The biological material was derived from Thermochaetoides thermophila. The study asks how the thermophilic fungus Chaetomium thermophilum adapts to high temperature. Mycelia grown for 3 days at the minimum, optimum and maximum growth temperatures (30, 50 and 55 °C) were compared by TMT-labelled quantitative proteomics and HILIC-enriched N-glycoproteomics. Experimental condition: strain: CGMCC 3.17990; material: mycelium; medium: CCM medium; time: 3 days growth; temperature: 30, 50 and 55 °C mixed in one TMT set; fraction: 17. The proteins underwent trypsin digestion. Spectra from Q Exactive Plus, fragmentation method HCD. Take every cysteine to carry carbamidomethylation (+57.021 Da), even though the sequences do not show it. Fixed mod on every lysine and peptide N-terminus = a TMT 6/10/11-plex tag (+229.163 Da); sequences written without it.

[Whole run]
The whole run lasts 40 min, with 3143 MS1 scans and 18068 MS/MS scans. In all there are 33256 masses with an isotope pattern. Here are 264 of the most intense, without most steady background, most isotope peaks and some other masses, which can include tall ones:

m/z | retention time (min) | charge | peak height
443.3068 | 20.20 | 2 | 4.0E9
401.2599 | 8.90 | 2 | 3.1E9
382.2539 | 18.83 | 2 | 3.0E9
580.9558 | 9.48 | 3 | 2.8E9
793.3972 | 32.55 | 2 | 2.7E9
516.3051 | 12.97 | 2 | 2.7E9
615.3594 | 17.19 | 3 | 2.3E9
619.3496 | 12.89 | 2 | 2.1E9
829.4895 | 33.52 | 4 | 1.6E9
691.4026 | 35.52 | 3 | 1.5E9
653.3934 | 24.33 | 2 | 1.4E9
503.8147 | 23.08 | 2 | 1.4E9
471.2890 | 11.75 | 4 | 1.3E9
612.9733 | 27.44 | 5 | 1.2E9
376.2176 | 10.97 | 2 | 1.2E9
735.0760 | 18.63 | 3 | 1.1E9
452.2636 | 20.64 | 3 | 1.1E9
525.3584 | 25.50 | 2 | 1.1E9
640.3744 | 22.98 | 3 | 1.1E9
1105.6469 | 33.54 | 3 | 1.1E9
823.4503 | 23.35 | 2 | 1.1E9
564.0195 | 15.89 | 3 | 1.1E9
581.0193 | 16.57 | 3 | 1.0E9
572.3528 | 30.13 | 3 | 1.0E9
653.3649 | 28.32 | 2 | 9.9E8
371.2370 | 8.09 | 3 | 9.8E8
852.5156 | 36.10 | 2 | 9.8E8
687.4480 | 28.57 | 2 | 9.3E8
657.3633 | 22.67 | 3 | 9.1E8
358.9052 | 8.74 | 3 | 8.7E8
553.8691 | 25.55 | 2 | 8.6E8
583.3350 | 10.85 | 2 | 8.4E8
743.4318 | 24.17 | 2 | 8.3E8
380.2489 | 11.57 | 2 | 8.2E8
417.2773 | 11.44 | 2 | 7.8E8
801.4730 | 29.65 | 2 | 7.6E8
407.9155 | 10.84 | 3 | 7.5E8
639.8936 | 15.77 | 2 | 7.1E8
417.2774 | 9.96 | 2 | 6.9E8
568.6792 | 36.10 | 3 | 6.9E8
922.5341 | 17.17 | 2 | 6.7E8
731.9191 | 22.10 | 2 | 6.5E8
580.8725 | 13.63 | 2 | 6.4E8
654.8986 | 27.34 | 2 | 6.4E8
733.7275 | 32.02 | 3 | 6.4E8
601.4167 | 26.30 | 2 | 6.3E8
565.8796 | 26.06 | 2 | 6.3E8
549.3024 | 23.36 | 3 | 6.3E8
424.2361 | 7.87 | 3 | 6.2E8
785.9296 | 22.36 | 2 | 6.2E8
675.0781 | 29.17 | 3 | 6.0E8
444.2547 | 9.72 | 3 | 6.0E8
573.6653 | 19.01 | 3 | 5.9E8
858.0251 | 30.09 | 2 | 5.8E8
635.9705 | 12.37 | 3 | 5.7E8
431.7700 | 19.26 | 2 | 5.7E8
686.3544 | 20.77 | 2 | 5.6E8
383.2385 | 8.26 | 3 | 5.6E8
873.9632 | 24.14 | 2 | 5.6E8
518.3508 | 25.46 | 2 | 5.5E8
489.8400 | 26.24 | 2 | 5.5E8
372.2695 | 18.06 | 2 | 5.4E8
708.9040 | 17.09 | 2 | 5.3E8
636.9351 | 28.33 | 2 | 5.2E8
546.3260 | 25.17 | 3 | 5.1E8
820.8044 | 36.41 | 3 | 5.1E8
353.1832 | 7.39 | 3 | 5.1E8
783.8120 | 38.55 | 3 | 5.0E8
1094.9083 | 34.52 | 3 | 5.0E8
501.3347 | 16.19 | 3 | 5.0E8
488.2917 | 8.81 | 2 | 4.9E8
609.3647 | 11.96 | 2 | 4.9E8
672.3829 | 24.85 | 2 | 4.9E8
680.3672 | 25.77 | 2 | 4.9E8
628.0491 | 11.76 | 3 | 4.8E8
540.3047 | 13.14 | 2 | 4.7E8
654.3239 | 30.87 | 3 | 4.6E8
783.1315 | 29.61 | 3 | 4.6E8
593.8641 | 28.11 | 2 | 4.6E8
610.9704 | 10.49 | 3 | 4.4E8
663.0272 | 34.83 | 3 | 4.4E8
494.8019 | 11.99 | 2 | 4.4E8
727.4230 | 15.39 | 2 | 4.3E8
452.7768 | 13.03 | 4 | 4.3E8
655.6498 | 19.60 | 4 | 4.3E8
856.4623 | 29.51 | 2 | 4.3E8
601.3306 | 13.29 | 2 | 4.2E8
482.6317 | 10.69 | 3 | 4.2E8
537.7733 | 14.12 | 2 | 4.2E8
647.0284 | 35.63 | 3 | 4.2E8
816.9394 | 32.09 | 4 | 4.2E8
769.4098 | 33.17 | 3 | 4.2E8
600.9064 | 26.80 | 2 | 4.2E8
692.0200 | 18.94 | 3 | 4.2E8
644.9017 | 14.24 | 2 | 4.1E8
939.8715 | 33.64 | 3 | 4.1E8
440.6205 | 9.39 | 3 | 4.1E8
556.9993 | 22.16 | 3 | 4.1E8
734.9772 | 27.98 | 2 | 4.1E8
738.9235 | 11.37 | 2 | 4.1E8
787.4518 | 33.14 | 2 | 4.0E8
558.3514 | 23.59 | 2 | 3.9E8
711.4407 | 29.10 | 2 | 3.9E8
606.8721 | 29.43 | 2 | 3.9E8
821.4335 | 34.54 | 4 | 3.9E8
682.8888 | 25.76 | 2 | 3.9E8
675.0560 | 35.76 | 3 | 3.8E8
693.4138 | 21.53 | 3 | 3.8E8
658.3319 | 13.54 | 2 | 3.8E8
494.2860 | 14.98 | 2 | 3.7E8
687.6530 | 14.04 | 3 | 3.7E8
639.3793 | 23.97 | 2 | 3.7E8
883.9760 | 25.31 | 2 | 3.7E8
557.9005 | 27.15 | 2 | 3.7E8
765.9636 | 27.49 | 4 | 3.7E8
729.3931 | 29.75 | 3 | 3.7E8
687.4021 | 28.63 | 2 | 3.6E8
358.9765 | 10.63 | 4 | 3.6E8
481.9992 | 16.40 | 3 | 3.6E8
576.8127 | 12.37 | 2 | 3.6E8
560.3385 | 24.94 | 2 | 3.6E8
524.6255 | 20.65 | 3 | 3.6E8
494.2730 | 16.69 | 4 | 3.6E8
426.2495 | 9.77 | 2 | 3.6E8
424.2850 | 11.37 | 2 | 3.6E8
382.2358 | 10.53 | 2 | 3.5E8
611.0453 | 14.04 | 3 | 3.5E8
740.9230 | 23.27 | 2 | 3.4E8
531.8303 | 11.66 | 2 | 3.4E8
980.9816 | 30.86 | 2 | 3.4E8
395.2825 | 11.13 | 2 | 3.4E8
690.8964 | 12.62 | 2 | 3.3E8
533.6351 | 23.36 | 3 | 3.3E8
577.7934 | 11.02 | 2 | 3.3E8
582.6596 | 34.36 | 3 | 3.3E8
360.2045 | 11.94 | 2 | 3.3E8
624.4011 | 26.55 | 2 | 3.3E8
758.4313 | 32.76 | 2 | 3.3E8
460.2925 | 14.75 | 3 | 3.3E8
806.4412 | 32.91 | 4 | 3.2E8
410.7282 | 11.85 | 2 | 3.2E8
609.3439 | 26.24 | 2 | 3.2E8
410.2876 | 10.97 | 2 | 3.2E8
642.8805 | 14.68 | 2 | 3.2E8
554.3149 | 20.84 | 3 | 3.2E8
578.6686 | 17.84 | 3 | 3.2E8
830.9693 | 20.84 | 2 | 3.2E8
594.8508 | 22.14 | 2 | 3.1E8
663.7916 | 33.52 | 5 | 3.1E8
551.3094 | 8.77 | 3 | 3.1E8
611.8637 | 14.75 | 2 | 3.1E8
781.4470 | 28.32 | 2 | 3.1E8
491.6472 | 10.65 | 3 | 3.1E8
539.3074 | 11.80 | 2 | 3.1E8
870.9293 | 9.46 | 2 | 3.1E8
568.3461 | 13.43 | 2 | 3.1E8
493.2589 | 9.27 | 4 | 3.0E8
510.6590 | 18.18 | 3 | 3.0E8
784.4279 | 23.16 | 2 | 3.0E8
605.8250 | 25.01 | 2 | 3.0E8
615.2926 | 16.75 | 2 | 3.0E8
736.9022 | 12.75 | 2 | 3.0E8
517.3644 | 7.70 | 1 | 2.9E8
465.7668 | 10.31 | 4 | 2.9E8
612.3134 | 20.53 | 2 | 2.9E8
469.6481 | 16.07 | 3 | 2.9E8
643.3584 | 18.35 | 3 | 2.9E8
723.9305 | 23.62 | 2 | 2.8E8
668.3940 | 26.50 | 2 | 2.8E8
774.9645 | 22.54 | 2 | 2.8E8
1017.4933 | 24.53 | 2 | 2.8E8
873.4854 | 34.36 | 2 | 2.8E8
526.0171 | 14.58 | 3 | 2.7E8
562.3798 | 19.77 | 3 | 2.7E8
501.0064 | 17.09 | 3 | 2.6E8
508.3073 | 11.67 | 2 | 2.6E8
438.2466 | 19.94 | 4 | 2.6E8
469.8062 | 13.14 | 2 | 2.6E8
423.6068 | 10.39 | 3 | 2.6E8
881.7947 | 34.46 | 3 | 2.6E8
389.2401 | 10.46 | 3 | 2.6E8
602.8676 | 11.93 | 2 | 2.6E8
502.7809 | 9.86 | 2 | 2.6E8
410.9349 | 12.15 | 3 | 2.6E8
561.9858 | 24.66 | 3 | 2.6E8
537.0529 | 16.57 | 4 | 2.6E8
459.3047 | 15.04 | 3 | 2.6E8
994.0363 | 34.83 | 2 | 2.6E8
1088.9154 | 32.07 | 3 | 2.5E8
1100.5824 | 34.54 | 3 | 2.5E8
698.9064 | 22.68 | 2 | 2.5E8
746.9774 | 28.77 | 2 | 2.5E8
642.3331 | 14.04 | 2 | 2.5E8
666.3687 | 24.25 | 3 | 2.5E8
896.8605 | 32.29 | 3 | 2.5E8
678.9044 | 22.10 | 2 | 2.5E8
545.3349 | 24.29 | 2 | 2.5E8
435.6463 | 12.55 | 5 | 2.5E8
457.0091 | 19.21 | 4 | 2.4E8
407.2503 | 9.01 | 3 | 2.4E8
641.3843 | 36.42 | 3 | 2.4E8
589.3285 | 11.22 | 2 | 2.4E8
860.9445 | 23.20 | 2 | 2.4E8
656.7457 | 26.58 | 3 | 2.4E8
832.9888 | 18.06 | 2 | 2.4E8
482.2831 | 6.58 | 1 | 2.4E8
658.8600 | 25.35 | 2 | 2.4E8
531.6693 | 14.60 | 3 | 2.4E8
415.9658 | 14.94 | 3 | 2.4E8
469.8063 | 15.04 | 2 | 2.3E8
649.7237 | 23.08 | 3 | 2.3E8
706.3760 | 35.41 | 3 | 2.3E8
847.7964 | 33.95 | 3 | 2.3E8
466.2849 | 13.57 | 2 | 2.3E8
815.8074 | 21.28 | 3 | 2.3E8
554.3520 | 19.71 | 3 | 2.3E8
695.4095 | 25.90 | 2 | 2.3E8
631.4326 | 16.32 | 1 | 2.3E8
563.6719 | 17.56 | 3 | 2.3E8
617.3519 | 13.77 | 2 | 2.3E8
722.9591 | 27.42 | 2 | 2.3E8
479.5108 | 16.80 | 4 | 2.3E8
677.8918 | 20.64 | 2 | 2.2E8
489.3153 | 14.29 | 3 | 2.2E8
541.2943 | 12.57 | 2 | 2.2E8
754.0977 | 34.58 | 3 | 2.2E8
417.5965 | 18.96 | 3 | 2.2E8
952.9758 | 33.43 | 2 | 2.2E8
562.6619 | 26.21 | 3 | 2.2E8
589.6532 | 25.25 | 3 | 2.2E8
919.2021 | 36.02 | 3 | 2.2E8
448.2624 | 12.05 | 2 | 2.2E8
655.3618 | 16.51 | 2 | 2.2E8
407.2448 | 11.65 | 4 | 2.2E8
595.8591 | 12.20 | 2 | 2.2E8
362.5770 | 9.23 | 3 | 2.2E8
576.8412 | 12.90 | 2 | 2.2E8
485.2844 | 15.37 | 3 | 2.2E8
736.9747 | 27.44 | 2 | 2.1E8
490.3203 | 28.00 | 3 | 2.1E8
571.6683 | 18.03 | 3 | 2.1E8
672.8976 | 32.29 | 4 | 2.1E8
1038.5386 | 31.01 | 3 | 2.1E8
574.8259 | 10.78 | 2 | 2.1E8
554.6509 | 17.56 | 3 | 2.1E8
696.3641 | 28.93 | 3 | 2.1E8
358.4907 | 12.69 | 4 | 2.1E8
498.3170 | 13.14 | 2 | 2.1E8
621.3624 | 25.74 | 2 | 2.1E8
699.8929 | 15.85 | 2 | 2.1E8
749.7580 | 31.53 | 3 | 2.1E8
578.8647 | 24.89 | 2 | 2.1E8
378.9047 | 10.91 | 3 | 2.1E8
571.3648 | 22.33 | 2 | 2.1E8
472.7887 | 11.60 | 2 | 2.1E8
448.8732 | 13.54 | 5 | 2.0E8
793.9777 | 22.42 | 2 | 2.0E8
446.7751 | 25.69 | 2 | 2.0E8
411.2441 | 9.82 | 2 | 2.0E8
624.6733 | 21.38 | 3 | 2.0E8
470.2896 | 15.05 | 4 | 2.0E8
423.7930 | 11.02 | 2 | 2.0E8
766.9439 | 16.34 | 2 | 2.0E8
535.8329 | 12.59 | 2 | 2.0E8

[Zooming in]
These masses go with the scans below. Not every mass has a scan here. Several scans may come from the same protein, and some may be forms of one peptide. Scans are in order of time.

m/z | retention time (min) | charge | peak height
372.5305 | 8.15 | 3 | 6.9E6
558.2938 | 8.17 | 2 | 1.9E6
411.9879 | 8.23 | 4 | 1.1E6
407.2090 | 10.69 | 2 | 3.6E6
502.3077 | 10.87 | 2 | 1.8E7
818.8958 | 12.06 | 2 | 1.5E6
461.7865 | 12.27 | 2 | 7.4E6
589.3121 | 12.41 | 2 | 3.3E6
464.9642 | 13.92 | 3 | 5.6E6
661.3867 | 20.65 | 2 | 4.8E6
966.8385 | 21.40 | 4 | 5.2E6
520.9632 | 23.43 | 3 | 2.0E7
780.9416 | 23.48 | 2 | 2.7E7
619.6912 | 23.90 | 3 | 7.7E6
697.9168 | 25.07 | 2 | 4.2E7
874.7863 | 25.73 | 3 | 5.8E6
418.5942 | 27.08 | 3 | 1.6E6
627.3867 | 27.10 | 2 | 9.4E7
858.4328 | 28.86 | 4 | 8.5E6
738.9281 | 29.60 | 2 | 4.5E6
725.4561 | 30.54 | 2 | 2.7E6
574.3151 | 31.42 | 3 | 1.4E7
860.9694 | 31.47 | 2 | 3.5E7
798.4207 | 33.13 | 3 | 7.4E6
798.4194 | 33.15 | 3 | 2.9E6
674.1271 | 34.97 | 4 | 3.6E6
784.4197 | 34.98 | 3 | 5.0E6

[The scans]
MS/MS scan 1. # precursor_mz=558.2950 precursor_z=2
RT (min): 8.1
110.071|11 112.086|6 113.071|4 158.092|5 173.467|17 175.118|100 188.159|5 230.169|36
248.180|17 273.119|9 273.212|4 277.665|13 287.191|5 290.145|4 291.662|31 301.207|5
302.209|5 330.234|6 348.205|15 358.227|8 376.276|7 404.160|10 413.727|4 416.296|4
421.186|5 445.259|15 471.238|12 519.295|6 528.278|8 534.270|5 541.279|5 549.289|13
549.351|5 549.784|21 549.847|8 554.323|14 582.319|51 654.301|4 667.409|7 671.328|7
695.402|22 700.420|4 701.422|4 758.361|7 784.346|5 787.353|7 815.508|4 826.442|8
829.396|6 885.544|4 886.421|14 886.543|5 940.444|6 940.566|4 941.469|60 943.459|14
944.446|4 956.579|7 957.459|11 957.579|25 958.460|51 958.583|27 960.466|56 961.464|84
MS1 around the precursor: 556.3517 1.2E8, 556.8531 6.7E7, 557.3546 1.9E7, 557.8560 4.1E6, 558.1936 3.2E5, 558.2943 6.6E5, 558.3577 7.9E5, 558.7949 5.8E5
Identified fragments: 110.071 -> H immonium, 112.086 -> R-17 immonium, 158.092 -> y1-17, 175.118 -> y1, 230.169 -> intact tag, 273.119 -> y2-17, 287.191 -> b1, 290.145 -> y2, 291.662 -> b4(2+), 330.234 -> a2, 348.205 -> b5(2+), 358.227 -> b2, 404.160 -> y3-17, 413.727 -> b6(2+), 421.186 -> y3, 445.259 -> b3, 471.238 -> b7(2+), 534.270 -> y4, 549.289 -> prec-18(2+), 549.784 -> prec-17(2+), 554.323 -> a4, 582.319 -> b4, 654.301 -> y5-17, 667.409 -> a5, 671.328 -> y5, 695.402 -> b5, 758.361 -> y6, 826.442 -> b6, 829.396 -> y7, 941.469 -> b7
Ranked matches:
- GASHIMDR | near certain

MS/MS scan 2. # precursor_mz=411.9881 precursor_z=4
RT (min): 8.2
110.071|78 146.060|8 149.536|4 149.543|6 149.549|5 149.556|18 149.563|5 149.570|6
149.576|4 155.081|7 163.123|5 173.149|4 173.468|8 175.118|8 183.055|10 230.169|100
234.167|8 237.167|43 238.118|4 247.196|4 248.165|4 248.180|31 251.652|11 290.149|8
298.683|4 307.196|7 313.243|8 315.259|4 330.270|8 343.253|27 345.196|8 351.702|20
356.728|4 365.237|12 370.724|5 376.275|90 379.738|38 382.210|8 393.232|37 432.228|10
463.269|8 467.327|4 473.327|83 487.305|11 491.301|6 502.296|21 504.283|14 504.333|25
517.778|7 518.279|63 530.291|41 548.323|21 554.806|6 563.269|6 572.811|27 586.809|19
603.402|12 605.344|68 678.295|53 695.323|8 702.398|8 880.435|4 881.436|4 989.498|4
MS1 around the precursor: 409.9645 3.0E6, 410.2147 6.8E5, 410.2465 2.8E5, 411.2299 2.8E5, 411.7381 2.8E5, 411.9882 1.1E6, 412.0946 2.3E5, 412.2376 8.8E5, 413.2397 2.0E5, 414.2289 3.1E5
Identified fragments: 110.071 -> H immonium, 230.169 -> intact tag, 237.167 -> y2(2+), 345.196 -> b1, 376.275 -> y1, 432.228 -> b2, 473.327 -> y2, 518.279 -> b5(2+), 563.269 -> b3, 586.809 -> b6(2+), 678.295 -> b4
Ranked matches:
- DSMDKHPK | very likely

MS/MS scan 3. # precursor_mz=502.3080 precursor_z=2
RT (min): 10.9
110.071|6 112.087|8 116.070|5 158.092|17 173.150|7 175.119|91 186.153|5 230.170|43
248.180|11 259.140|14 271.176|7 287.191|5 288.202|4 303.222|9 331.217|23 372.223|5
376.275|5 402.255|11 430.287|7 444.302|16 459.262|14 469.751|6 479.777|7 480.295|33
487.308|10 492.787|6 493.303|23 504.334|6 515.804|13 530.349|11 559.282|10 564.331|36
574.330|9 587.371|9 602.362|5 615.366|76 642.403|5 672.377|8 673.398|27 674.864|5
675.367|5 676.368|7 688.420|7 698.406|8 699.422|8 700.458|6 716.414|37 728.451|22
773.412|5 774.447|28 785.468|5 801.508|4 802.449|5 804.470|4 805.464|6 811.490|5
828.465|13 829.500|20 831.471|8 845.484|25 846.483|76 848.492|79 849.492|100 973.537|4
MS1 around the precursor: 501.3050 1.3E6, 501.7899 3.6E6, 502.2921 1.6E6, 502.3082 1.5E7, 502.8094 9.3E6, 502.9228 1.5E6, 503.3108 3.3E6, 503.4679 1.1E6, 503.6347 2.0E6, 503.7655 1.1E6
Identified fragments: 112.087 -> R-17 immonium, 158.092 -> y1-17, 175.119 -> y1, 230.170 -> intact tag, 259.140 -> y2-17, 303.222 -> a1, 331.217 -> b1, 372.223 -> y3-17, 430.287 -> b2, 487.308 -> b3, 493.303 -> prec-18(2+), 574.330 -> y5, 587.371 -> a4, 615.366 -> b4, 673.398 -> y6, 700.458 -> a5, 728.451 -> b5, 801.508 -> a6, 811.490 -> b6-18, 829.500 -> b6
Ranked matches:
- TVGQITR | likely
- TAVNTLR | long shot
Another sequence also explains some of the peaks.

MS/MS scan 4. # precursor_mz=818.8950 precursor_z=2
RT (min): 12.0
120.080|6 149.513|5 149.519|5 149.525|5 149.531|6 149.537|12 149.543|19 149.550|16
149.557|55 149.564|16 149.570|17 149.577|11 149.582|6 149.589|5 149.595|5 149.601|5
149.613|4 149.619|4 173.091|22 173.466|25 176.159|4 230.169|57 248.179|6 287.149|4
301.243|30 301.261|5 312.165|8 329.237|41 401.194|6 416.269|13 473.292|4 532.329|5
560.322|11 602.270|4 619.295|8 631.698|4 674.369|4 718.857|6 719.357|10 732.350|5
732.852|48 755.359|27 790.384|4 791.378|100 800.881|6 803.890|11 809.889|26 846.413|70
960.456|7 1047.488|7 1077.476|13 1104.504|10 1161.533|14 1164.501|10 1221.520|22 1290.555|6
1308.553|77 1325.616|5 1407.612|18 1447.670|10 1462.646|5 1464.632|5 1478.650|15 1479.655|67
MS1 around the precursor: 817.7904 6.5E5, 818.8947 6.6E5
Identified fragments: 120.080 -> F immonium, 173.091 -> y2, 230.169 -> intact tag, 301.243 -> a1, 312.165 -> y3-17, 329.237 -> b1, 416.269 -> b2, 473.292 -> b3, 532.329 -> a4, 560.322 -> b4, 674.369 -> b6, 732.852 -> b15(2+), 791.378 -> y9, 809.889 -> prec-18(2+), 846.413 -> b8, 960.456 -> b10, 1047.488 -> b11, 1077.476 -> y13, 1104.504 -> b12, 1161.533 -> b13, 1164.501 -> y14, 1221.520 -> y15, 1308.553 -> y16, 1447.670 -> b15-17
Ranked matches:
- VSGSGGGDGGSGGFRPG | near certain

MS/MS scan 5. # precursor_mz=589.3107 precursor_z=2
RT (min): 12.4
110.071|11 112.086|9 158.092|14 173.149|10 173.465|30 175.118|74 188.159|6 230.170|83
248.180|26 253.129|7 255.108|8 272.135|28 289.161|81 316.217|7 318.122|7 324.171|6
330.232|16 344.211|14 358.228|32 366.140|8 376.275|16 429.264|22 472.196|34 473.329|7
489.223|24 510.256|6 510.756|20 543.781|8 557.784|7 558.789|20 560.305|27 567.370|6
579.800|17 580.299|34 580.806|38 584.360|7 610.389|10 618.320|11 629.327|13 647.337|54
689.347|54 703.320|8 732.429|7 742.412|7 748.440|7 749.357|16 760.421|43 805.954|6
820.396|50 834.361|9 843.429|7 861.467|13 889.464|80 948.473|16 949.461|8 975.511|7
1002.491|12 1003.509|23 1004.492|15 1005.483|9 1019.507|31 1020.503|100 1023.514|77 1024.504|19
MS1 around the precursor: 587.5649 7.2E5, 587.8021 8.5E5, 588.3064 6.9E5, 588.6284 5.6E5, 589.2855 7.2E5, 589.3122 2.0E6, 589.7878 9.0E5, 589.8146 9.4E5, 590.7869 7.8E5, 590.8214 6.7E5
Identified fragments: 112.086 -> R-17 immonium, 158.092 -> y1-17, 175.118 -> y1, 230.170 -> intact tag, 272.135 -> y2-17, 289.161 -> y2, 330.232 -> a1, 358.228 -> b1, 429.264 -> b2, 560.305 -> b3, 618.320 -> y5, 629.327 -> b4-18, 647.337 -> b4, 732.429 -> a5, 742.412 -> b5-18, 749.357 -> y6, 760.421 -> b5, 820.396 -> y7, 861.467 -> a6, 889.464 -> b6, 975.511 -> a7, 1003.509 -> b7
Ranked matches:
- QAMSLENR | near certain

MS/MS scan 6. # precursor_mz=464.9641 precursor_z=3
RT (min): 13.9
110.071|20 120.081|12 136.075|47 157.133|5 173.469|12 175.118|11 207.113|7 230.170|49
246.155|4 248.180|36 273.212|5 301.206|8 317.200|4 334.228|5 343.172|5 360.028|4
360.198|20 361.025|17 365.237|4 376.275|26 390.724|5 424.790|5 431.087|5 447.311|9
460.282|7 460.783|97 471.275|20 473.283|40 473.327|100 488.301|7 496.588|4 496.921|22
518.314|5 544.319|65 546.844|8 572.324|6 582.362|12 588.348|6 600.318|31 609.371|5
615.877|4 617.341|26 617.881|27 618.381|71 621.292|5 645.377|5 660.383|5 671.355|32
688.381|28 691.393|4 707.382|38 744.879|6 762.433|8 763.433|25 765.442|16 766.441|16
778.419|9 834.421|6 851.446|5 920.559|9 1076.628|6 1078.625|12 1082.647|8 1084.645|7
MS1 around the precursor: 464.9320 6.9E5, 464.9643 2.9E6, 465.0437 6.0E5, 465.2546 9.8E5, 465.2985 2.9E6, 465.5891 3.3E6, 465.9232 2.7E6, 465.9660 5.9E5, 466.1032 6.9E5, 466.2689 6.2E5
Identified fragments: no ion series assigned
Ranked matches: unknown

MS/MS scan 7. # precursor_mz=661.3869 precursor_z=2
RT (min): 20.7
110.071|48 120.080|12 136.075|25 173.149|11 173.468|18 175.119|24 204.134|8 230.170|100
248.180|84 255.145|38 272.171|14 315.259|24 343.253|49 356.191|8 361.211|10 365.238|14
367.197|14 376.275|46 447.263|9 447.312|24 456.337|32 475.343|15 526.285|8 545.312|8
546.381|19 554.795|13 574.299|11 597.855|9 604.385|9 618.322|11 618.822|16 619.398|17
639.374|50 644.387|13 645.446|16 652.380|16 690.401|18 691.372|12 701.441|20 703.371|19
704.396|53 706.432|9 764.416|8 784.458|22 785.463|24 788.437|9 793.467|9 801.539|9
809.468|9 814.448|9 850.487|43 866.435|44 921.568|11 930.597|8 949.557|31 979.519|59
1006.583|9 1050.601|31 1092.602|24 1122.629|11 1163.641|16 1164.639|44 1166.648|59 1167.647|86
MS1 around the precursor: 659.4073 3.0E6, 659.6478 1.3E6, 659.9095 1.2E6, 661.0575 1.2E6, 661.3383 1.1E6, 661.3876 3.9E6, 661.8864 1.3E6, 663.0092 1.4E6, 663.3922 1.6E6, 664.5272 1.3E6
Identified fragments: 136.075 -> Y immonium, 175.119 -> y1, 230.170 -> intact tag, 255.145 -> y2-17, 272.171 -> y2, 315.259 -> a1, 343.253 -> b1, 356.191 -> y3-17, 456.337 -> b2, 619.398 -> b3, 652.380 -> prec-18(2+), 703.371 -> y7, 706.432 -> b4, 793.467 -> b5, 850.487 -> b6, 866.435 -> y8, 949.557 -> b7, 979.519 -> y9, 1050.601 -> b8
Ranked matches:
- LLYSSGVTPR | near certain

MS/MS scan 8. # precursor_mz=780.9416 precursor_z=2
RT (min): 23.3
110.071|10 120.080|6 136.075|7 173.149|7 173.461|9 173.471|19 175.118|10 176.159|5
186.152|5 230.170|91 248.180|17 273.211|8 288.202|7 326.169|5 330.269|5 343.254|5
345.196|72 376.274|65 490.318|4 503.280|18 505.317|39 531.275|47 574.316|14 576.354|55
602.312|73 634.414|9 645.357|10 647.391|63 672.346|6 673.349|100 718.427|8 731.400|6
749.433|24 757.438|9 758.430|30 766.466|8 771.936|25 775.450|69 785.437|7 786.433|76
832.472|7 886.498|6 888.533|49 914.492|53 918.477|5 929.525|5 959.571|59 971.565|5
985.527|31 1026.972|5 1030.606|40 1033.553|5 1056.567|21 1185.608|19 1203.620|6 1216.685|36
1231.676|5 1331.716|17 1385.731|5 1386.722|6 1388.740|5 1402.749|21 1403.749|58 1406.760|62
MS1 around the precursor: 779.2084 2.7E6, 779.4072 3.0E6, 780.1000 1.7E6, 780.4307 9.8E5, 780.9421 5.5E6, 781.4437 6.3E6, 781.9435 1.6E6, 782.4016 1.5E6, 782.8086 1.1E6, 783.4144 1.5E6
Identified fragments: 230.170 -> intact tag, 345.196 -> b1, 376.274 -> y1, 503.280 -> a2, 505.317 -> y2, 531.275 -> b2, 574.316 -> a3, 576.354 -> y3, 602.312 -> b3, 645.357 -> a4, 647.391 -> y4, 673.349 -> b4, 757.438 -> y5-18, 758.430 -> y5-17, 771.936 -> prec-18(2+), 775.450 -> y5, 786.433 -> b5, 886.498 -> a6, 888.533 -> y6, 914.492 -> b6, 959.571 -> y7, 985.527 -> b7, 1030.606 -> y8, 1056.567 -> b8, 1185.608 -> b9, 1216.685 -> y9
Ranked matches:
- DWAAIQAAEK | near certain

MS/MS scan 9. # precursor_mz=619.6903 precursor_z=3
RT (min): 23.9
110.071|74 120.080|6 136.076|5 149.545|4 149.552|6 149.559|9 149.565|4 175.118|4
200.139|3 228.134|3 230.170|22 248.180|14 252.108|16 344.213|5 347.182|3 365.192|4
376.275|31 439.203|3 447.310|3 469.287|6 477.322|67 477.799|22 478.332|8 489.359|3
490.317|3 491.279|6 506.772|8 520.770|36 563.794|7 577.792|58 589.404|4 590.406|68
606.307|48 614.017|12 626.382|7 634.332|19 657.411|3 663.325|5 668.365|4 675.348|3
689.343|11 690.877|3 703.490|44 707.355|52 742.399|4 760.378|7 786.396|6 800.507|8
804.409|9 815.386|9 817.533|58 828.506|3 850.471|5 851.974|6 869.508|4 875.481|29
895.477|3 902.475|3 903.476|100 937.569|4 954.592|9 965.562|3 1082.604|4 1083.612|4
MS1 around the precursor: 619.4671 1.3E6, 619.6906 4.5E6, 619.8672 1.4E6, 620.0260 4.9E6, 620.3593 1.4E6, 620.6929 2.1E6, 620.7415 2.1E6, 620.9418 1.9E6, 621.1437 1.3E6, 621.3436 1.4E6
Identified fragments: 110.071 -> H immonium, 120.080 -> F immonium, 200.139 -> internal-NL-28, 228.134 -> internal-NL, 230.170 -> intact tag, 252.108 -> internal-HN, 344.213 -> b1, 365.192 -> internal-HNL, 376.275 -> y1, 469.287 -> y6-17(2+), 477.322 -> y2, 477.799 -> y6(2+), 491.279 -> b2, 520.770 -> b7(2+), 577.792 -> b8(2+), 590.406 -> y3, 606.307 -> b3, 614.017 -> prec-17(3+), 626.382 -> y9(2+), 634.332 -> b9(2+), 689.343 -> b4-18, 690.877 -> b10(2+), 703.490 -> y4, 707.355 -> b4, 786.396 -> b5-18, 800.507 -> y5-17, 804.409 -> b5, 817.533 -> y5, 875.481 -> a6, 903.476 -> b6, 937.569 -> y6-17, 954.592 -> y6
Ranked matches:
- NFDTPVHNLLTK | near certain

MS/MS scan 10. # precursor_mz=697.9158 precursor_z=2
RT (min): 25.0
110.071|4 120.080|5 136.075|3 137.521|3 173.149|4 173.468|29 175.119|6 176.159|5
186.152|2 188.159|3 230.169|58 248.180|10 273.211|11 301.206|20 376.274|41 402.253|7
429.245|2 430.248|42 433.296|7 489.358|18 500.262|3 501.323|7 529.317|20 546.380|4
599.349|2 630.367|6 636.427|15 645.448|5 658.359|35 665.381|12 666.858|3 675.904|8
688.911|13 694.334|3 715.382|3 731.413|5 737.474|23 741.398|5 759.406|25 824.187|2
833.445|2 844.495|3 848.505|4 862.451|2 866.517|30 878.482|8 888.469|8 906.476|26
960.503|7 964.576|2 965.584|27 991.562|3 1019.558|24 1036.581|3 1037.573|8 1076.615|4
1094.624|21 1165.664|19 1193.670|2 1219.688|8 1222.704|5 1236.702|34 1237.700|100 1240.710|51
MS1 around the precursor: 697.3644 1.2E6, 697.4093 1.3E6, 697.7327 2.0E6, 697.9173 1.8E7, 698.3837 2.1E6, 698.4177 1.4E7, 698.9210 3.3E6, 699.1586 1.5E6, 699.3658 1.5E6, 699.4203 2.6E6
Identified fragments: 120.080 -> F immonium, 230.169 -> intact tag, 273.211 -> a1, 301.206 -> b1, 376.274 -> y1, 402.253 -> a2, 430.248 -> b2, 489.358 -> y2, 501.323 -> a3, 529.317 -> b3, 630.367 -> a4, 636.427 -> y3, 658.359 -> b4, 688.911 -> prec-18(2+), 731.413 -> a5, 737.474 -> y4, 741.398 -> b5-18, 759.406 -> b5, 848.505 -> y5-18, 866.517 -> y5, 878.482 -> a6, 888.469 -> b6-18, 906.476 -> b6, 965.584 -> y6, 991.562 -> a7, 1019.558 -> b7, 1076.615 -> y7-18, 1094.624 -> y7
Ranked matches:
- AEVETFLK | near certain

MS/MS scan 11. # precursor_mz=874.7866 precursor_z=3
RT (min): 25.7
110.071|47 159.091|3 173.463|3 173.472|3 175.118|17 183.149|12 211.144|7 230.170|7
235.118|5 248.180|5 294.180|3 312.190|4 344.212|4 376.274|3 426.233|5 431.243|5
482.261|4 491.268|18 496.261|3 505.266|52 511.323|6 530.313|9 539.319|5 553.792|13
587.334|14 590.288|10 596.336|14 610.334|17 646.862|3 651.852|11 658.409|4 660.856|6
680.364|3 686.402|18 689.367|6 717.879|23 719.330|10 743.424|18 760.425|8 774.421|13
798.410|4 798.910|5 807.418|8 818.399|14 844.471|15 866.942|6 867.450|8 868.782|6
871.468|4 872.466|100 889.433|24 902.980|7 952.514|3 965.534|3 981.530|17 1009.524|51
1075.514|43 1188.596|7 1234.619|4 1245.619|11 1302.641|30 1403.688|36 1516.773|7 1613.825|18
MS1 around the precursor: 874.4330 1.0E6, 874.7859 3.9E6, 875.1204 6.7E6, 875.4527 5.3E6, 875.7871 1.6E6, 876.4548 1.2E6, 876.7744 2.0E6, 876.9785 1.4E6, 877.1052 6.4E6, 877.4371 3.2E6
Identified fragments: 110.071 -> H immonium, 159.091 -> W immonium, 175.118 -> y1, 183.149 -> internal-PL-28, 211.144 -> internal-PL, 230.170 -> intact tag, 235.118 -> internal-HP, 294.180 -> internal-PLT-18, 312.190 -> internal-PLT, 344.212 -> b1, 426.233 -> internal-PLTGG, 431.243 -> b2, 496.261 -> b8-18(2+), 505.266 -> b8(2+), 530.313 -> b3, 539.319 -> internal-PLTGGI, 553.792 -> b9(2+), 587.334 -> b4, 590.288 -> y5, 610.334 -> b10(2+), 651.852 -> b11-18(2+), 658.409 -> a5, 660.856 -> b11(2+), 680.364 -> b12-18(2+), 686.402 -> b5, 689.367 -> b12(2+), 717.879 -> b13(2+), 719.330 -> y6, 743.424 -> b6, 774.421 -> b14(2+), 798.410 -> y15-18(2+), 798.910 -> y15-17(2+), 807.418 -> y15(2+), 818.399 -> y7, 844.471 -> a7, 866.942 -> y16-18(2+), 867.450 -> y16-18(2+) M+1, 868.782 -> prec-18(3+), 872.466 -> b7, 889.433 -> y8, 902.980 -> b16(2+), 952.514 -> b17(2+), 981.530 -> a8, 1009.524 -> b8, 1075.514 -> y9, 1188.596 -> y10, 1245.619 -> y11, 1302.641 -> y12, 1403.688 -> y13, 1516.773 -> y14, 1613.825 -> y15
Ranked matches:
- NSVGVGEHPLTGGIWAVENSVDR | near certain

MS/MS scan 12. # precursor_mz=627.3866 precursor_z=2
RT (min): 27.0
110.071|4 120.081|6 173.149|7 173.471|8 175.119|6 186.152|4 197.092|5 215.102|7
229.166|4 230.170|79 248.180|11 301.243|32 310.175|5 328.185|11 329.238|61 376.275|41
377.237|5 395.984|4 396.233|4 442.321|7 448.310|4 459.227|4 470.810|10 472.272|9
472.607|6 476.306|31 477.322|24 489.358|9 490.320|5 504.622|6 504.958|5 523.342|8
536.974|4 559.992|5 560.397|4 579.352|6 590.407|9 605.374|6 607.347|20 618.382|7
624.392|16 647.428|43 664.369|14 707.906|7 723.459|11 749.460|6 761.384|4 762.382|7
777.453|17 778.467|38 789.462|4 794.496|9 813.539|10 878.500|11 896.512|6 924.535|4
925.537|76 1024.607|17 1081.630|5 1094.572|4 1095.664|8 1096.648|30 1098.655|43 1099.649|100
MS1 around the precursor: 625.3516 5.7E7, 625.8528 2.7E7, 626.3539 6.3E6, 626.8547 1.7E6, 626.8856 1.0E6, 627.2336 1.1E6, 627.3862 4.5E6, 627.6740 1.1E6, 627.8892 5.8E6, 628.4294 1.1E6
Identified fragments: 120.081 -> F immonium, 230.170 -> intact tag, 301.243 -> a1, 329.238 -> b1, 376.275 -> y1, 448.310 -> a2, 476.306 -> b2, 477.322 -> y2, 579.352 -> a3, 590.407 -> y3, 607.347 -> b3, 618.382 -> prec-18(2+), 647.428 -> y4, 664.369 -> b4, 749.460 -> a5, 777.453 -> b5, 778.467 -> y5, 878.500 -> b6, 925.537 -> y6
Ranked matches:
- VFMGLTK | near certain

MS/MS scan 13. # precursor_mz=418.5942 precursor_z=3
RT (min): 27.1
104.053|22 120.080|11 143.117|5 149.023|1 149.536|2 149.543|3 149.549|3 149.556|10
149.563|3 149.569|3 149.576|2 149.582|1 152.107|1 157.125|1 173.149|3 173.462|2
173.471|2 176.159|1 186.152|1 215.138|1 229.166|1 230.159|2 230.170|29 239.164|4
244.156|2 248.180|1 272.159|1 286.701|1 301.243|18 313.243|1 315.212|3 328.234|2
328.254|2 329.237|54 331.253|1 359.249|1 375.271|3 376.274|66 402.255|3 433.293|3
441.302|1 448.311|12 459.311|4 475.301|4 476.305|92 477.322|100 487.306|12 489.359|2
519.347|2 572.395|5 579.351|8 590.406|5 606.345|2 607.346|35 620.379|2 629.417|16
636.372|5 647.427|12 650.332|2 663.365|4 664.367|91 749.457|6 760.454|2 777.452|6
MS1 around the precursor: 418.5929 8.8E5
Same neutral mass as scan 12, at another charge and at about the same time. Shared peaks include scan 12's b2, b3, b4, b5, y1, y2, y3 and y4.
Identified fragments: 104.053 -> M immonium, 120.080 -> F immonium, 215.138 -> internal-LT, 230.159 -> y2-18(2+), 230.170 -> intact tag, 239.164 -> y2(2+), 272.159 -> internal-GLT, 286.701 -> y3-18(2+), 301.243 -> a1, 315.212 -> y4-18(2+), 329.237 -> b1, 359.249 -> y1-17, 376.274 -> y1, 448.311 -> a2, 459.311 -> y2-18, 476.305 -> b2, 477.322 -> y2, 572.395 -> y3-18, 579.351 -> a3, 590.406 -> y3, 607.346 -> b3, 629.417 -> y4-18, 636.372 -> a4, 647.427 -> y4, 664.367 -> b4, 749.457 -> a5, 760.454 -> y5-18, 777.452 -> b5
Ranked matches:
- VFMGLTK | near certain

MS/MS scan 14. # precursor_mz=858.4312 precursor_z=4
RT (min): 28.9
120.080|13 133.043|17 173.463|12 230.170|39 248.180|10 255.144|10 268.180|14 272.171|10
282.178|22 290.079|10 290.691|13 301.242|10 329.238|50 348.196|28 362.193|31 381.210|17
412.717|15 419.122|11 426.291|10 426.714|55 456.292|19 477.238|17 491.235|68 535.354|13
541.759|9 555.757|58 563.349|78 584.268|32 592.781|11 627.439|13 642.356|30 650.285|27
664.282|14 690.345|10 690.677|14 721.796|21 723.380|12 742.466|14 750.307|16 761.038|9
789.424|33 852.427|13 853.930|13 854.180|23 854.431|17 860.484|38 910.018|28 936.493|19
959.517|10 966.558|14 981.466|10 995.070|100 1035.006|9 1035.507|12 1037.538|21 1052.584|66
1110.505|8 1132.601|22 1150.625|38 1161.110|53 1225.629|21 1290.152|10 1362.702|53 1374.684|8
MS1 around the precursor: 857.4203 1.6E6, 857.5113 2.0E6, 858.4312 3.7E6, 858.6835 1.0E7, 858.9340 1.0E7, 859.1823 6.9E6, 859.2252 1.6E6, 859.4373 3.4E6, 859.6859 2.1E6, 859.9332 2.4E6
Identified fragments: 120.080 -> F immonium, 133.043 -> C(cam) immonium, 230.170 -> intact tag, 255.144 -> y2-17, 272.171 -> y2, 282.178 -> b3(2+), 290.079 -> internal-CE, 301.242 -> a1, 329.238 -> b1, 362.193 -> b4(2+), 419.122 -> internal-CEE, 426.291 -> b2, 426.714 -> b5(2+), 456.292 -> y4, 491.235 -> b6(2+), 535.354 -> a3, 555.757 -> b7(2+), 563.349 -> b3, 584.268 -> b8(2+), 627.439 -> internal-GLVK, 642.356 -> y6, 664.282 -> b9(2+), 690.345 -> b14(3+), 690.677 -> b14(3+) M+1, 721.796 -> b10(2+), 723.380 -> b4, 750.307 -> b11(2+), 761.038 -> b16(3+), 789.424 -> y7, 852.427 -> b5, 853.930 -> prec-18(4+), 854.180 -> prec-17(4+), 854.431 -> prec-17(4+) M+1, 860.484 -> y13(2+), 910.018 -> y14(2+), 936.493 -> y8, 966.558 -> y15(2+), 981.466 -> b6, 995.070 -> y16(2+), 1035.006 -> b14(2+), 1035.507 -> b14(2+) M+1, 1037.538 -> y9, 1052.584 -> y17(2+), 1110.505 -> b7, 1132.601 -> y18(2+), 1150.625 -> y10, 1161.110 -> y19(2+), 1225.629 -> y20(2+), 1290.152 -> y21(2+), 1362.702 -> y12
Ranked matches:
- VPHCEEEGCN(deam)GLVKPDITFFGEALPR | near certain

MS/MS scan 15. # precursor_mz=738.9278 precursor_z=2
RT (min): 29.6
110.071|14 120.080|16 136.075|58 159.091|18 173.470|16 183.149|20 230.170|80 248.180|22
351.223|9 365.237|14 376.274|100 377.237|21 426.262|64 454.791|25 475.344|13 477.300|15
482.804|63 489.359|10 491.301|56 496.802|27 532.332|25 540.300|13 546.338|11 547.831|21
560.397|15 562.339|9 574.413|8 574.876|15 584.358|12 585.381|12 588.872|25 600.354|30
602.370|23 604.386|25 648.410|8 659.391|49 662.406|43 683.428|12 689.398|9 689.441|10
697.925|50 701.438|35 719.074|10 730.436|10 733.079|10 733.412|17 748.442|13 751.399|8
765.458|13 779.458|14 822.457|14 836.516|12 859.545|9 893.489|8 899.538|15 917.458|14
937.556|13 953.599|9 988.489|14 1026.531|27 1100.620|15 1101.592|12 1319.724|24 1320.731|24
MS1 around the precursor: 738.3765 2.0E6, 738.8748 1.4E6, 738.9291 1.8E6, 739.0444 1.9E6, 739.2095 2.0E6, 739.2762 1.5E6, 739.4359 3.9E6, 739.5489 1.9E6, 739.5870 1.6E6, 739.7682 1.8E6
Identified fragments: 120.080 -> F immonium, 136.075 -> Y immonium, 230.170 -> intact tag, 376.274 -> y1, 377.237 -> b1, 489.359 -> y2, 540.300 -> b2, 560.397 -> y3, 689.441 -> y4, 836.516 -> y5, 917.458 -> b5, 937.556 -> y6, 988.489 -> b6, 1100.620 -> y7, 1101.592 -> b7
Ranked matches:
- FYTFEAIK | near certain
Probable second peptide in the scan: ELLYYDYQPLSPEK, 3+, precursor 739.40. Ions: 585.381 -> b3, 602.370 -> y3, 689.398 -> y4, 748.442 -> b4, 899.538 -> y6, 1026.531 -> b6

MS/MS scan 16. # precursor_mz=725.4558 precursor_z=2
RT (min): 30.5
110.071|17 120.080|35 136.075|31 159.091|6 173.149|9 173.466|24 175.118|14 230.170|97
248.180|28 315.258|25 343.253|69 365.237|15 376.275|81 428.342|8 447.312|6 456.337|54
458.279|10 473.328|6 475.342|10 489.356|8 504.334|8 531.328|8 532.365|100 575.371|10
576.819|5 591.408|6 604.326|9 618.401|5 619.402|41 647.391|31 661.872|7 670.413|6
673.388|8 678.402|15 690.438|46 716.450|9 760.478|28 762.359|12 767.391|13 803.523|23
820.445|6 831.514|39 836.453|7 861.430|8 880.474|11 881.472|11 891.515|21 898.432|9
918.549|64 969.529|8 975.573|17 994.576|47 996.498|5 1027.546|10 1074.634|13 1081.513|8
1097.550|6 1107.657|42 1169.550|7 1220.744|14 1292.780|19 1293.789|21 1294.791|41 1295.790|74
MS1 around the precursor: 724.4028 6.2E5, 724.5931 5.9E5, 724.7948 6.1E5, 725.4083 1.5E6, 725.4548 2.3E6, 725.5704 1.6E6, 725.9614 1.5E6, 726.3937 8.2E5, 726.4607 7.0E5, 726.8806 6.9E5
Identified fragments: 136.075 -> Y immonium, 230.170 -> intact tag, 315.258 -> a1, 343.253 -> b1, 376.275 -> y1, 428.342 -> a2, 456.337 -> b2, 475.342 -> y2, 532.365 -> y3, 591.408 -> a3, 619.402 -> b3, 647.391 -> y4, 690.438 -> b4, 716.450 -> prec-18(2+), 760.478 -> y5, 803.523 -> b5, 831.514 -> y6, 918.549 -> b6, 975.573 -> b7, 994.576 -> y7, 1074.634 -> b8, 1107.657 -> y8
Ranked matches:
- LLYAIDGVK | near certain

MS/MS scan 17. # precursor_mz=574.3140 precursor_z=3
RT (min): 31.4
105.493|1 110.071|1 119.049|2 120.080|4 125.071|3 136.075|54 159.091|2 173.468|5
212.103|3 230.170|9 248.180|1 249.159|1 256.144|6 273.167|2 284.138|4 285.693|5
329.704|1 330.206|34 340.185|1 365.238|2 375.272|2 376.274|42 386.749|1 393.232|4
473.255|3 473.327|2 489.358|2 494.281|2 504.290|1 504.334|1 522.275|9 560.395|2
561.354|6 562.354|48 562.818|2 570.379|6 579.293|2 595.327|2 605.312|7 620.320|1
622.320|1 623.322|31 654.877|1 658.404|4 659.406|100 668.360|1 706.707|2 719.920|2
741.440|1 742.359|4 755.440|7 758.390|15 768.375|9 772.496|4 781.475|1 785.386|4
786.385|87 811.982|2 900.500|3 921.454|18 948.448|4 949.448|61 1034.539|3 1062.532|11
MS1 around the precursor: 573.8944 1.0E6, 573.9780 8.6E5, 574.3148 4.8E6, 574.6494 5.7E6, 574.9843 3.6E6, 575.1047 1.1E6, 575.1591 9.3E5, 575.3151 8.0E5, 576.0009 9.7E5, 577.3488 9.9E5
Identified fragments: 136.075 -> Y immonium, 159.091 -> W immonium, 230.170 -> intact tag, 256.144 -> internal-PW-28, 273.167 -> y2-17(2+), 284.138 -> internal-PW, 330.206 -> y3(2+), 365.238 -> a1, 376.274 -> y1, 386.749 -> y4(2+), 393.232 -> b1, 494.281 -> a2, 522.275 -> b2, 562.354 -> y2, 595.327 -> a3, 605.312 -> b3-18, 623.322 -> b3, 659.406 -> y3, 758.390 -> a4, 768.375 -> b4-18, 772.496 -> y4, 786.385 -> b4, 921.454 -> a5, 949.448 -> b5, 1034.539 -> a6, 1062.532 -> b6
Ranked matches:
- YETYYLPWK | near certain

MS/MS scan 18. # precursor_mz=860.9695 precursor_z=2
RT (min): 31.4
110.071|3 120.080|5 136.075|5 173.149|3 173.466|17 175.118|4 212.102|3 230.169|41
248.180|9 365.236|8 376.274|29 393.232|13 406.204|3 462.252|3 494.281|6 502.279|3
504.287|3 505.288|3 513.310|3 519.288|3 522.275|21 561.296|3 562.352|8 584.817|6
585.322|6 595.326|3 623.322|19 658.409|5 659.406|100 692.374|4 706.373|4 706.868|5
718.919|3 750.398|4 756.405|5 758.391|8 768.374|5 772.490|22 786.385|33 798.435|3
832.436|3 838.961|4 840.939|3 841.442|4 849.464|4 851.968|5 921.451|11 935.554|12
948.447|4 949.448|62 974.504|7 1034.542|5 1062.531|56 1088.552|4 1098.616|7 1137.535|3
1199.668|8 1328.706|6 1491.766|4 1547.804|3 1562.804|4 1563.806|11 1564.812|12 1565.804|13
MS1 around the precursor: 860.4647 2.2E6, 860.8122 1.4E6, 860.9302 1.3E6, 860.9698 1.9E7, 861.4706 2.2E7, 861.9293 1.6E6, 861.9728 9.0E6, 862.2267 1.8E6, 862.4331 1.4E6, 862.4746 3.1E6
The same neutral mass as scan 17, at another charge and at about the same time. The peaks in common include scan 17's b3, b4, b5, b6, y1, y2, y3 and y4.
Identified fragments: 136.075 -> Y immonium, 230.169 -> intact tag, 365.236 -> a1, 376.274 -> y1, 393.232 -> b1, 494.281 -> a2, 522.275 -> b2, 562.352 -> y2, 595.326 -> a3, 623.322 -> b3, 659.406 -> y3, 758.391 -> a4, 768.374 -> b4-18, 772.490 -> y4, 786.385 -> b4, 851.968 -> prec-18(2+), 921.451 -> a5, 935.554 -> y5, 949.448 -> b5, 1034.542 -> a6, 1062.531 -> b6, 1098.616 -> y6, 1199.668 -> y7, 1328.706 -> y8
Ranked matches:
- YETYYLPWK | near certain

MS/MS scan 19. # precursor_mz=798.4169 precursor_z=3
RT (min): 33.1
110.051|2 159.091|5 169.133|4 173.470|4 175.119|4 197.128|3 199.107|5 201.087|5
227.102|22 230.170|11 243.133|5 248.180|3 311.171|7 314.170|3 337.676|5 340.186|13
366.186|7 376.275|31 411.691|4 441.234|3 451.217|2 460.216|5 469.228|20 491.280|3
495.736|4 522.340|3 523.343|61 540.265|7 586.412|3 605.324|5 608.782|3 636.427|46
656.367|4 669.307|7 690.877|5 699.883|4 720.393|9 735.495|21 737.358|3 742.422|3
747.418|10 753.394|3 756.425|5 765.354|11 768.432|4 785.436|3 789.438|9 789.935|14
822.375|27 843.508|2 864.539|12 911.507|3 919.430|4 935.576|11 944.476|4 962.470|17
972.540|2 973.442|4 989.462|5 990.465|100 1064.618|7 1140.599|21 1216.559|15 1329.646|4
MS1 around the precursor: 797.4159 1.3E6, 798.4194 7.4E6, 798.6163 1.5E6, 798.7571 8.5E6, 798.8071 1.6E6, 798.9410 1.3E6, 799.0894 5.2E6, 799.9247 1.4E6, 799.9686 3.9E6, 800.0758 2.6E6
Identified fragments: 199.107 -> internal-PE-28, 201.087 -> internal-EA, 227.102 -> internal-PE, 230.170 -> intact tag, 243.133 -> internal-EL, 314.170 -> internal-LEA, 340.186 -> internal-PEL, 376.275 -> y1, 469.228 -> internal-PELE, 491.280 -> b2, 523.343 -> y2, 540.265 -> internal-PELEA, 605.324 -> b3, 636.427 -> y3, 669.307 -> internal-PELEAE, 735.495 -> y4, 737.358 -> a4, 765.354 -> b4, 822.375 -> b5, 864.539 -> y5, 919.430 -> b6, 935.576 -> y6, 962.470 -> a7, 973.442 -> b7-17, 990.465 -> b7, 1064.618 -> y7, 1216.559 -> b9, 1329.646 -> b10
Ranked matches:
- FNNCGPAPELEAEVLFK | very likely

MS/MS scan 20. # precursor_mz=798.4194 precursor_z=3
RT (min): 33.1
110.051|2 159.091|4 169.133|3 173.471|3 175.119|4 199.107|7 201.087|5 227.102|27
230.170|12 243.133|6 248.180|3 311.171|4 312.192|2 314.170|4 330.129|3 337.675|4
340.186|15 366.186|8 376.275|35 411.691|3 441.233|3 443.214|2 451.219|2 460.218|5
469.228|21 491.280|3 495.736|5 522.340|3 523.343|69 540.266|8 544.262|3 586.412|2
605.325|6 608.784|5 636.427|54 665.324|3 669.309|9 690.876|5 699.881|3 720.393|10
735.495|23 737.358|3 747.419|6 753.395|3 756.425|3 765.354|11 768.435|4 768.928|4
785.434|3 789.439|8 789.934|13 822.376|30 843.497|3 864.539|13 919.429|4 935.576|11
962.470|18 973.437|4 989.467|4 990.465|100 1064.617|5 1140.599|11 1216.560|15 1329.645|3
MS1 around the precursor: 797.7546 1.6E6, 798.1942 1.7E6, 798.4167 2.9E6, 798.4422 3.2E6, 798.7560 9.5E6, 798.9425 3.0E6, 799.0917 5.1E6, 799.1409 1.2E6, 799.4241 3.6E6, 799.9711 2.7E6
Same precursor as scan 19 and at about the same time. The peaks in common include scan 19's b10, y1, y2, y3, y4, y5, y6 and y7.
Identified fragments: 199.107 -> internal-PE-28, 201.087 -> internal-EA, 227.102 -> internal-PE, 230.170 -> intact tag, 243.133 -> internal-EL, 314.170 -> internal-LEA, 330.129 -> internal-EAE, 340.186 -> internal-PEL, 376.275 -> y1, 443.214 -> internal-ELEA, 469.228 -> internal-PELE, 491.280 -> b2, 523.343 -> y2, 540.266 -> internal-PELEA, 605.325 -> b3, 636.427 -> y3, 669.309 -> internal-PELEAE, 735.495 -> y4, 737.358 -> a4, 765.354 -> b4, 822.376 -> b5, 864.539 -> y5, 919.429 -> b6, 935.576 -> y6, 962.470 -> a7, 973.437 -> b7-17, 990.465 -> b7, 1064.617 -> y7, 1216.560 -> b9, 1329.645 -> b10
Ranked matches:
- FNNCGPAPELEAEVLFK | near certain

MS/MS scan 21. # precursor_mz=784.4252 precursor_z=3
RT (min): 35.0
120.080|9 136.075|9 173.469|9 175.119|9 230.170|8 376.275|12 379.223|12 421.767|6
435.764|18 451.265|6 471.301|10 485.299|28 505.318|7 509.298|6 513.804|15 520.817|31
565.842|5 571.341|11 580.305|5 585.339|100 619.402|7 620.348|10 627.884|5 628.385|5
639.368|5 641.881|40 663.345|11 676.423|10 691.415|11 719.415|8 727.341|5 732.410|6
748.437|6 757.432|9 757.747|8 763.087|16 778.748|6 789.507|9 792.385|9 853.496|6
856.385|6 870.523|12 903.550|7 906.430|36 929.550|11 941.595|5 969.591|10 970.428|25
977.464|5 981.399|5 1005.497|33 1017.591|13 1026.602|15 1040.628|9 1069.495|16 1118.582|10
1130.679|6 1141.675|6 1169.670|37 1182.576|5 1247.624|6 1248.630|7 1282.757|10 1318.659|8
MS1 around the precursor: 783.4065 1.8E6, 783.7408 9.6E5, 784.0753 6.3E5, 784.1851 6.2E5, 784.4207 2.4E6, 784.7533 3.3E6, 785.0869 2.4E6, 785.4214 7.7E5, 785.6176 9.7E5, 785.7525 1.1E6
Identified fragments: 136.075 -> Y immonium, 175.119 -> y1, 230.170 -> intact tag, 379.223 -> b4(2+), 435.764 -> b5(2+), 451.265 -> y3, 485.299 -> b6(2+), 520.817 -> b7(2+), 580.305 -> y4, 585.339 -> b8(2+), 641.881 -> b9(2+), 663.345 -> y5-64, 691.415 -> b10(2+), 727.341 -> y5, 748.437 -> b11(2+), 757.432 -> b4, 763.087 -> prec-64(3+), 778.748 -> prec-17(3+), 792.385 -> y6-64, 853.496 -> b5-17, 856.385 -> y6, 870.523 -> b5, 906.430 -> y7-64, 941.595 -> a6, 969.591 -> b6, 970.428 -> y7, 1005.497 -> y8-64, 1040.628 -> b7, 1069.495 -> y8, 1118.582 -> y9-64, 1141.675 -> a8, 1169.670 -> b8, 1182.576 -> y9, 1247.624 -> y10-64, 1248.630 -> y10-64 M+1, 1282.757 -> b9, 1318.659 -> y11-64
Ranked matches:
- RIEELVAEIVNEM(ox)EYLR | very likely

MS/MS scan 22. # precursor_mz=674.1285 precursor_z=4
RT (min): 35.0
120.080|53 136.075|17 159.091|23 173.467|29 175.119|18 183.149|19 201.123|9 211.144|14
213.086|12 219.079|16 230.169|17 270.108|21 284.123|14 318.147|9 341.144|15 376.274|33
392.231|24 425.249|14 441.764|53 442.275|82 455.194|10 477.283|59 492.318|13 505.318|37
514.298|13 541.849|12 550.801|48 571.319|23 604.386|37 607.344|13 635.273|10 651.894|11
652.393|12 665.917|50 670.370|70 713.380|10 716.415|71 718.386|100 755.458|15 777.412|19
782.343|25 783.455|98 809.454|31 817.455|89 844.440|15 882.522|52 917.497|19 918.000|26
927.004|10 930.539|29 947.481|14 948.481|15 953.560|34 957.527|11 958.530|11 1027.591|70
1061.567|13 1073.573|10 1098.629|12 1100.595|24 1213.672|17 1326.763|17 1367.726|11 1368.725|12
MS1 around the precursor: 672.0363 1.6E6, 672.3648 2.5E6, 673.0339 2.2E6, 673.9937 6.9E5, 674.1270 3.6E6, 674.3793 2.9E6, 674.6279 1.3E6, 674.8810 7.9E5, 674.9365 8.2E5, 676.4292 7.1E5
Identified fragments: 120.080 -> F immonium, 175.119 -> y1, 183.149 -> internal-PI-28, 211.144 -> internal-PI, 213.086 -> internal-PD, 219.079 -> internal-AM(ox), 230.169 -> intact tag, 270.108 -> internal-GPD, 284.123 -> internal-PDA, 318.147 -> internal-VAM(ox), 341.144 -> internal-GPDA, 425.249 -> y4-17, 442.275 -> y4, 514.298 -> y9(2+), 571.319 -> y5, 670.370 -> b6, 718.386 -> y6, 755.458 -> a7, 783.455 -> b7, 817.455 -> y7, 882.522 -> b8, 930.539 -> y8, 953.560 -> b9, 1027.591 -> y9, 1098.629 -> y10, 1100.595 -> b10, 1213.672 -> b11, 1326.763 -> b12, 1367.726 -> y13, 1368.725 -> y13 M+1
Ranked matches:
- PTGGAGIVAM(ox)LIGPDAPIVFEPGLR | near certain

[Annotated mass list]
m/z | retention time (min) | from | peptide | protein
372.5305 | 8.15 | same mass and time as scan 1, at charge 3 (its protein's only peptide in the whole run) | GASHIMDR | Mitochondrial-processing peptidase subunit alpha (G0S6M9) (rests on one peptide)
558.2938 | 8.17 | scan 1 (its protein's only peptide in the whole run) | GASHIMDR | Mitochondrial-processing peptidase subunit alpha (G0S6M9) (rests on one peptide)
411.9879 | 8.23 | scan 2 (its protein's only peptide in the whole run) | DSMDKHPK | PSD1 (rests on one peptide)
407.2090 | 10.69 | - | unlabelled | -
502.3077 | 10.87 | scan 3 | TVGQITR (uncertain) | Senescence domain-containing protein (G0S883), if the peptide is right
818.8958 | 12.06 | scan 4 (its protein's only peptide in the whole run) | VSGSGGGDGGSGGFRPG | Type 1 phosphatases regulator (G0S049) (rests on one peptide)
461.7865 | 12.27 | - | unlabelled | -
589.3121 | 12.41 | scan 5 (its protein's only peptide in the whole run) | QAMSLENR | E3 ubiquitin protein ligase (G0S619) (rests on one peptide)
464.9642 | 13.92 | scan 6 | unlabelled | -
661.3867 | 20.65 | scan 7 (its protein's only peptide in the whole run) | LLYSSGVTPR | Hydrolase-like protein (G0SCW4) (rests on one peptide)
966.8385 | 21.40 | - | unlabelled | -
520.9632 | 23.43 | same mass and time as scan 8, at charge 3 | DWAAIQAAEK | GOLD domain-containing protein (G0SDI1)
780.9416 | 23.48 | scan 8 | DWAAIQAAEK | GOLD domain-containing protein (G0SDI1)
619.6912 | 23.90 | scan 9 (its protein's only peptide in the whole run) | NFDTPVHNLLTK | Phosphoglycolate phosphatase-like protein (G0SDA5) (rests on one peptide)
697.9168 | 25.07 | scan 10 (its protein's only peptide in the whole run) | AEVETFLK | Autophagy-related protein 33 (G0S4J4) (rests on one peptide)
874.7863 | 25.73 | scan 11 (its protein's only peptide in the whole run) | NSVGVGEHPLTGGIWAVENSVDR | Pyrroloquinoline quinone-dependent pyranose dehydrogenase beta-propeller domain-containing protein (G0SEP0) (rests on one peptide)
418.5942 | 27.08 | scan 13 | VFMGLTK | Hydroxymethylglutaryl-CoA synthase (G0S8X1)
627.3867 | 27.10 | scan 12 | VFMGLTK | Hydroxymethylglutaryl-CoA synthase (G0S8X1)
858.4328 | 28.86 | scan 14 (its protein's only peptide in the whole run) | VPHCEEEGCN(deam)GLVKPDITFFGEALPR | Histone deacetylase-like protein (G0RZU2) (rests on one peptide)
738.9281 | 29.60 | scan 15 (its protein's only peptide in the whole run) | FYTFEAIK | CCAAT-binding factor domain-containing protein (G0RZL4) (rests on one peptide)
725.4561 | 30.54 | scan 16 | LLYAIDGVK | Senescence domain-containing protein (G0S883)
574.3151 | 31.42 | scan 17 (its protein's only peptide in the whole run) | YETYYLPWK | NADH dehydrogenase [ubiquinone] 1 beta subcomplex subunit 7 (G0SAE9) (rests on one peptide)
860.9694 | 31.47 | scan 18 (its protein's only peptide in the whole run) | YETYYLPWK | NADH dehydrogenase [ubiquinone] 1 beta subcomplex subunit 7 (G0SAE9) (rests on one peptide)
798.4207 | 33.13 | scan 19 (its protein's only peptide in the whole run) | FNNCGPAPELEAEVLFK | guanosine-diphosphatase (G0SGE3) (rests on one peptide)
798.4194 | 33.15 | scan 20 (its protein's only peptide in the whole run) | FNNCGPAPELEAEVLFK | guanosine-diphosphatase (G0SGE3) (rests on one peptide)
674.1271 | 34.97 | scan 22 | PTGGAGIVAM(ox)LIGPDAPIVFEPGLR | Hydroxymethylglutaryl-CoA synthase (G0S8X1)
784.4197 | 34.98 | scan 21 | RIEELVAEIVNEM(ox)EYLR | GOLD domain-containing protein (G0SDI1)

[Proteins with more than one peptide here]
- Scans 8 and 21: 2 peptides of GOLD domain-containing protein (CTHT_0051870, G0SDI1, Chaetomium thermophilum). These scans cover residues 135-144 and 154-170 of its 219 residues.
- Scans 12, 13 and 22: 2 peptides of Hydroxymethylglutaryl-CoA synthase (CTHT_0043740, G0S8X1, Chaetomium thermophilum). These scans cover residues 184-208 and 338-344 of its 483 residues.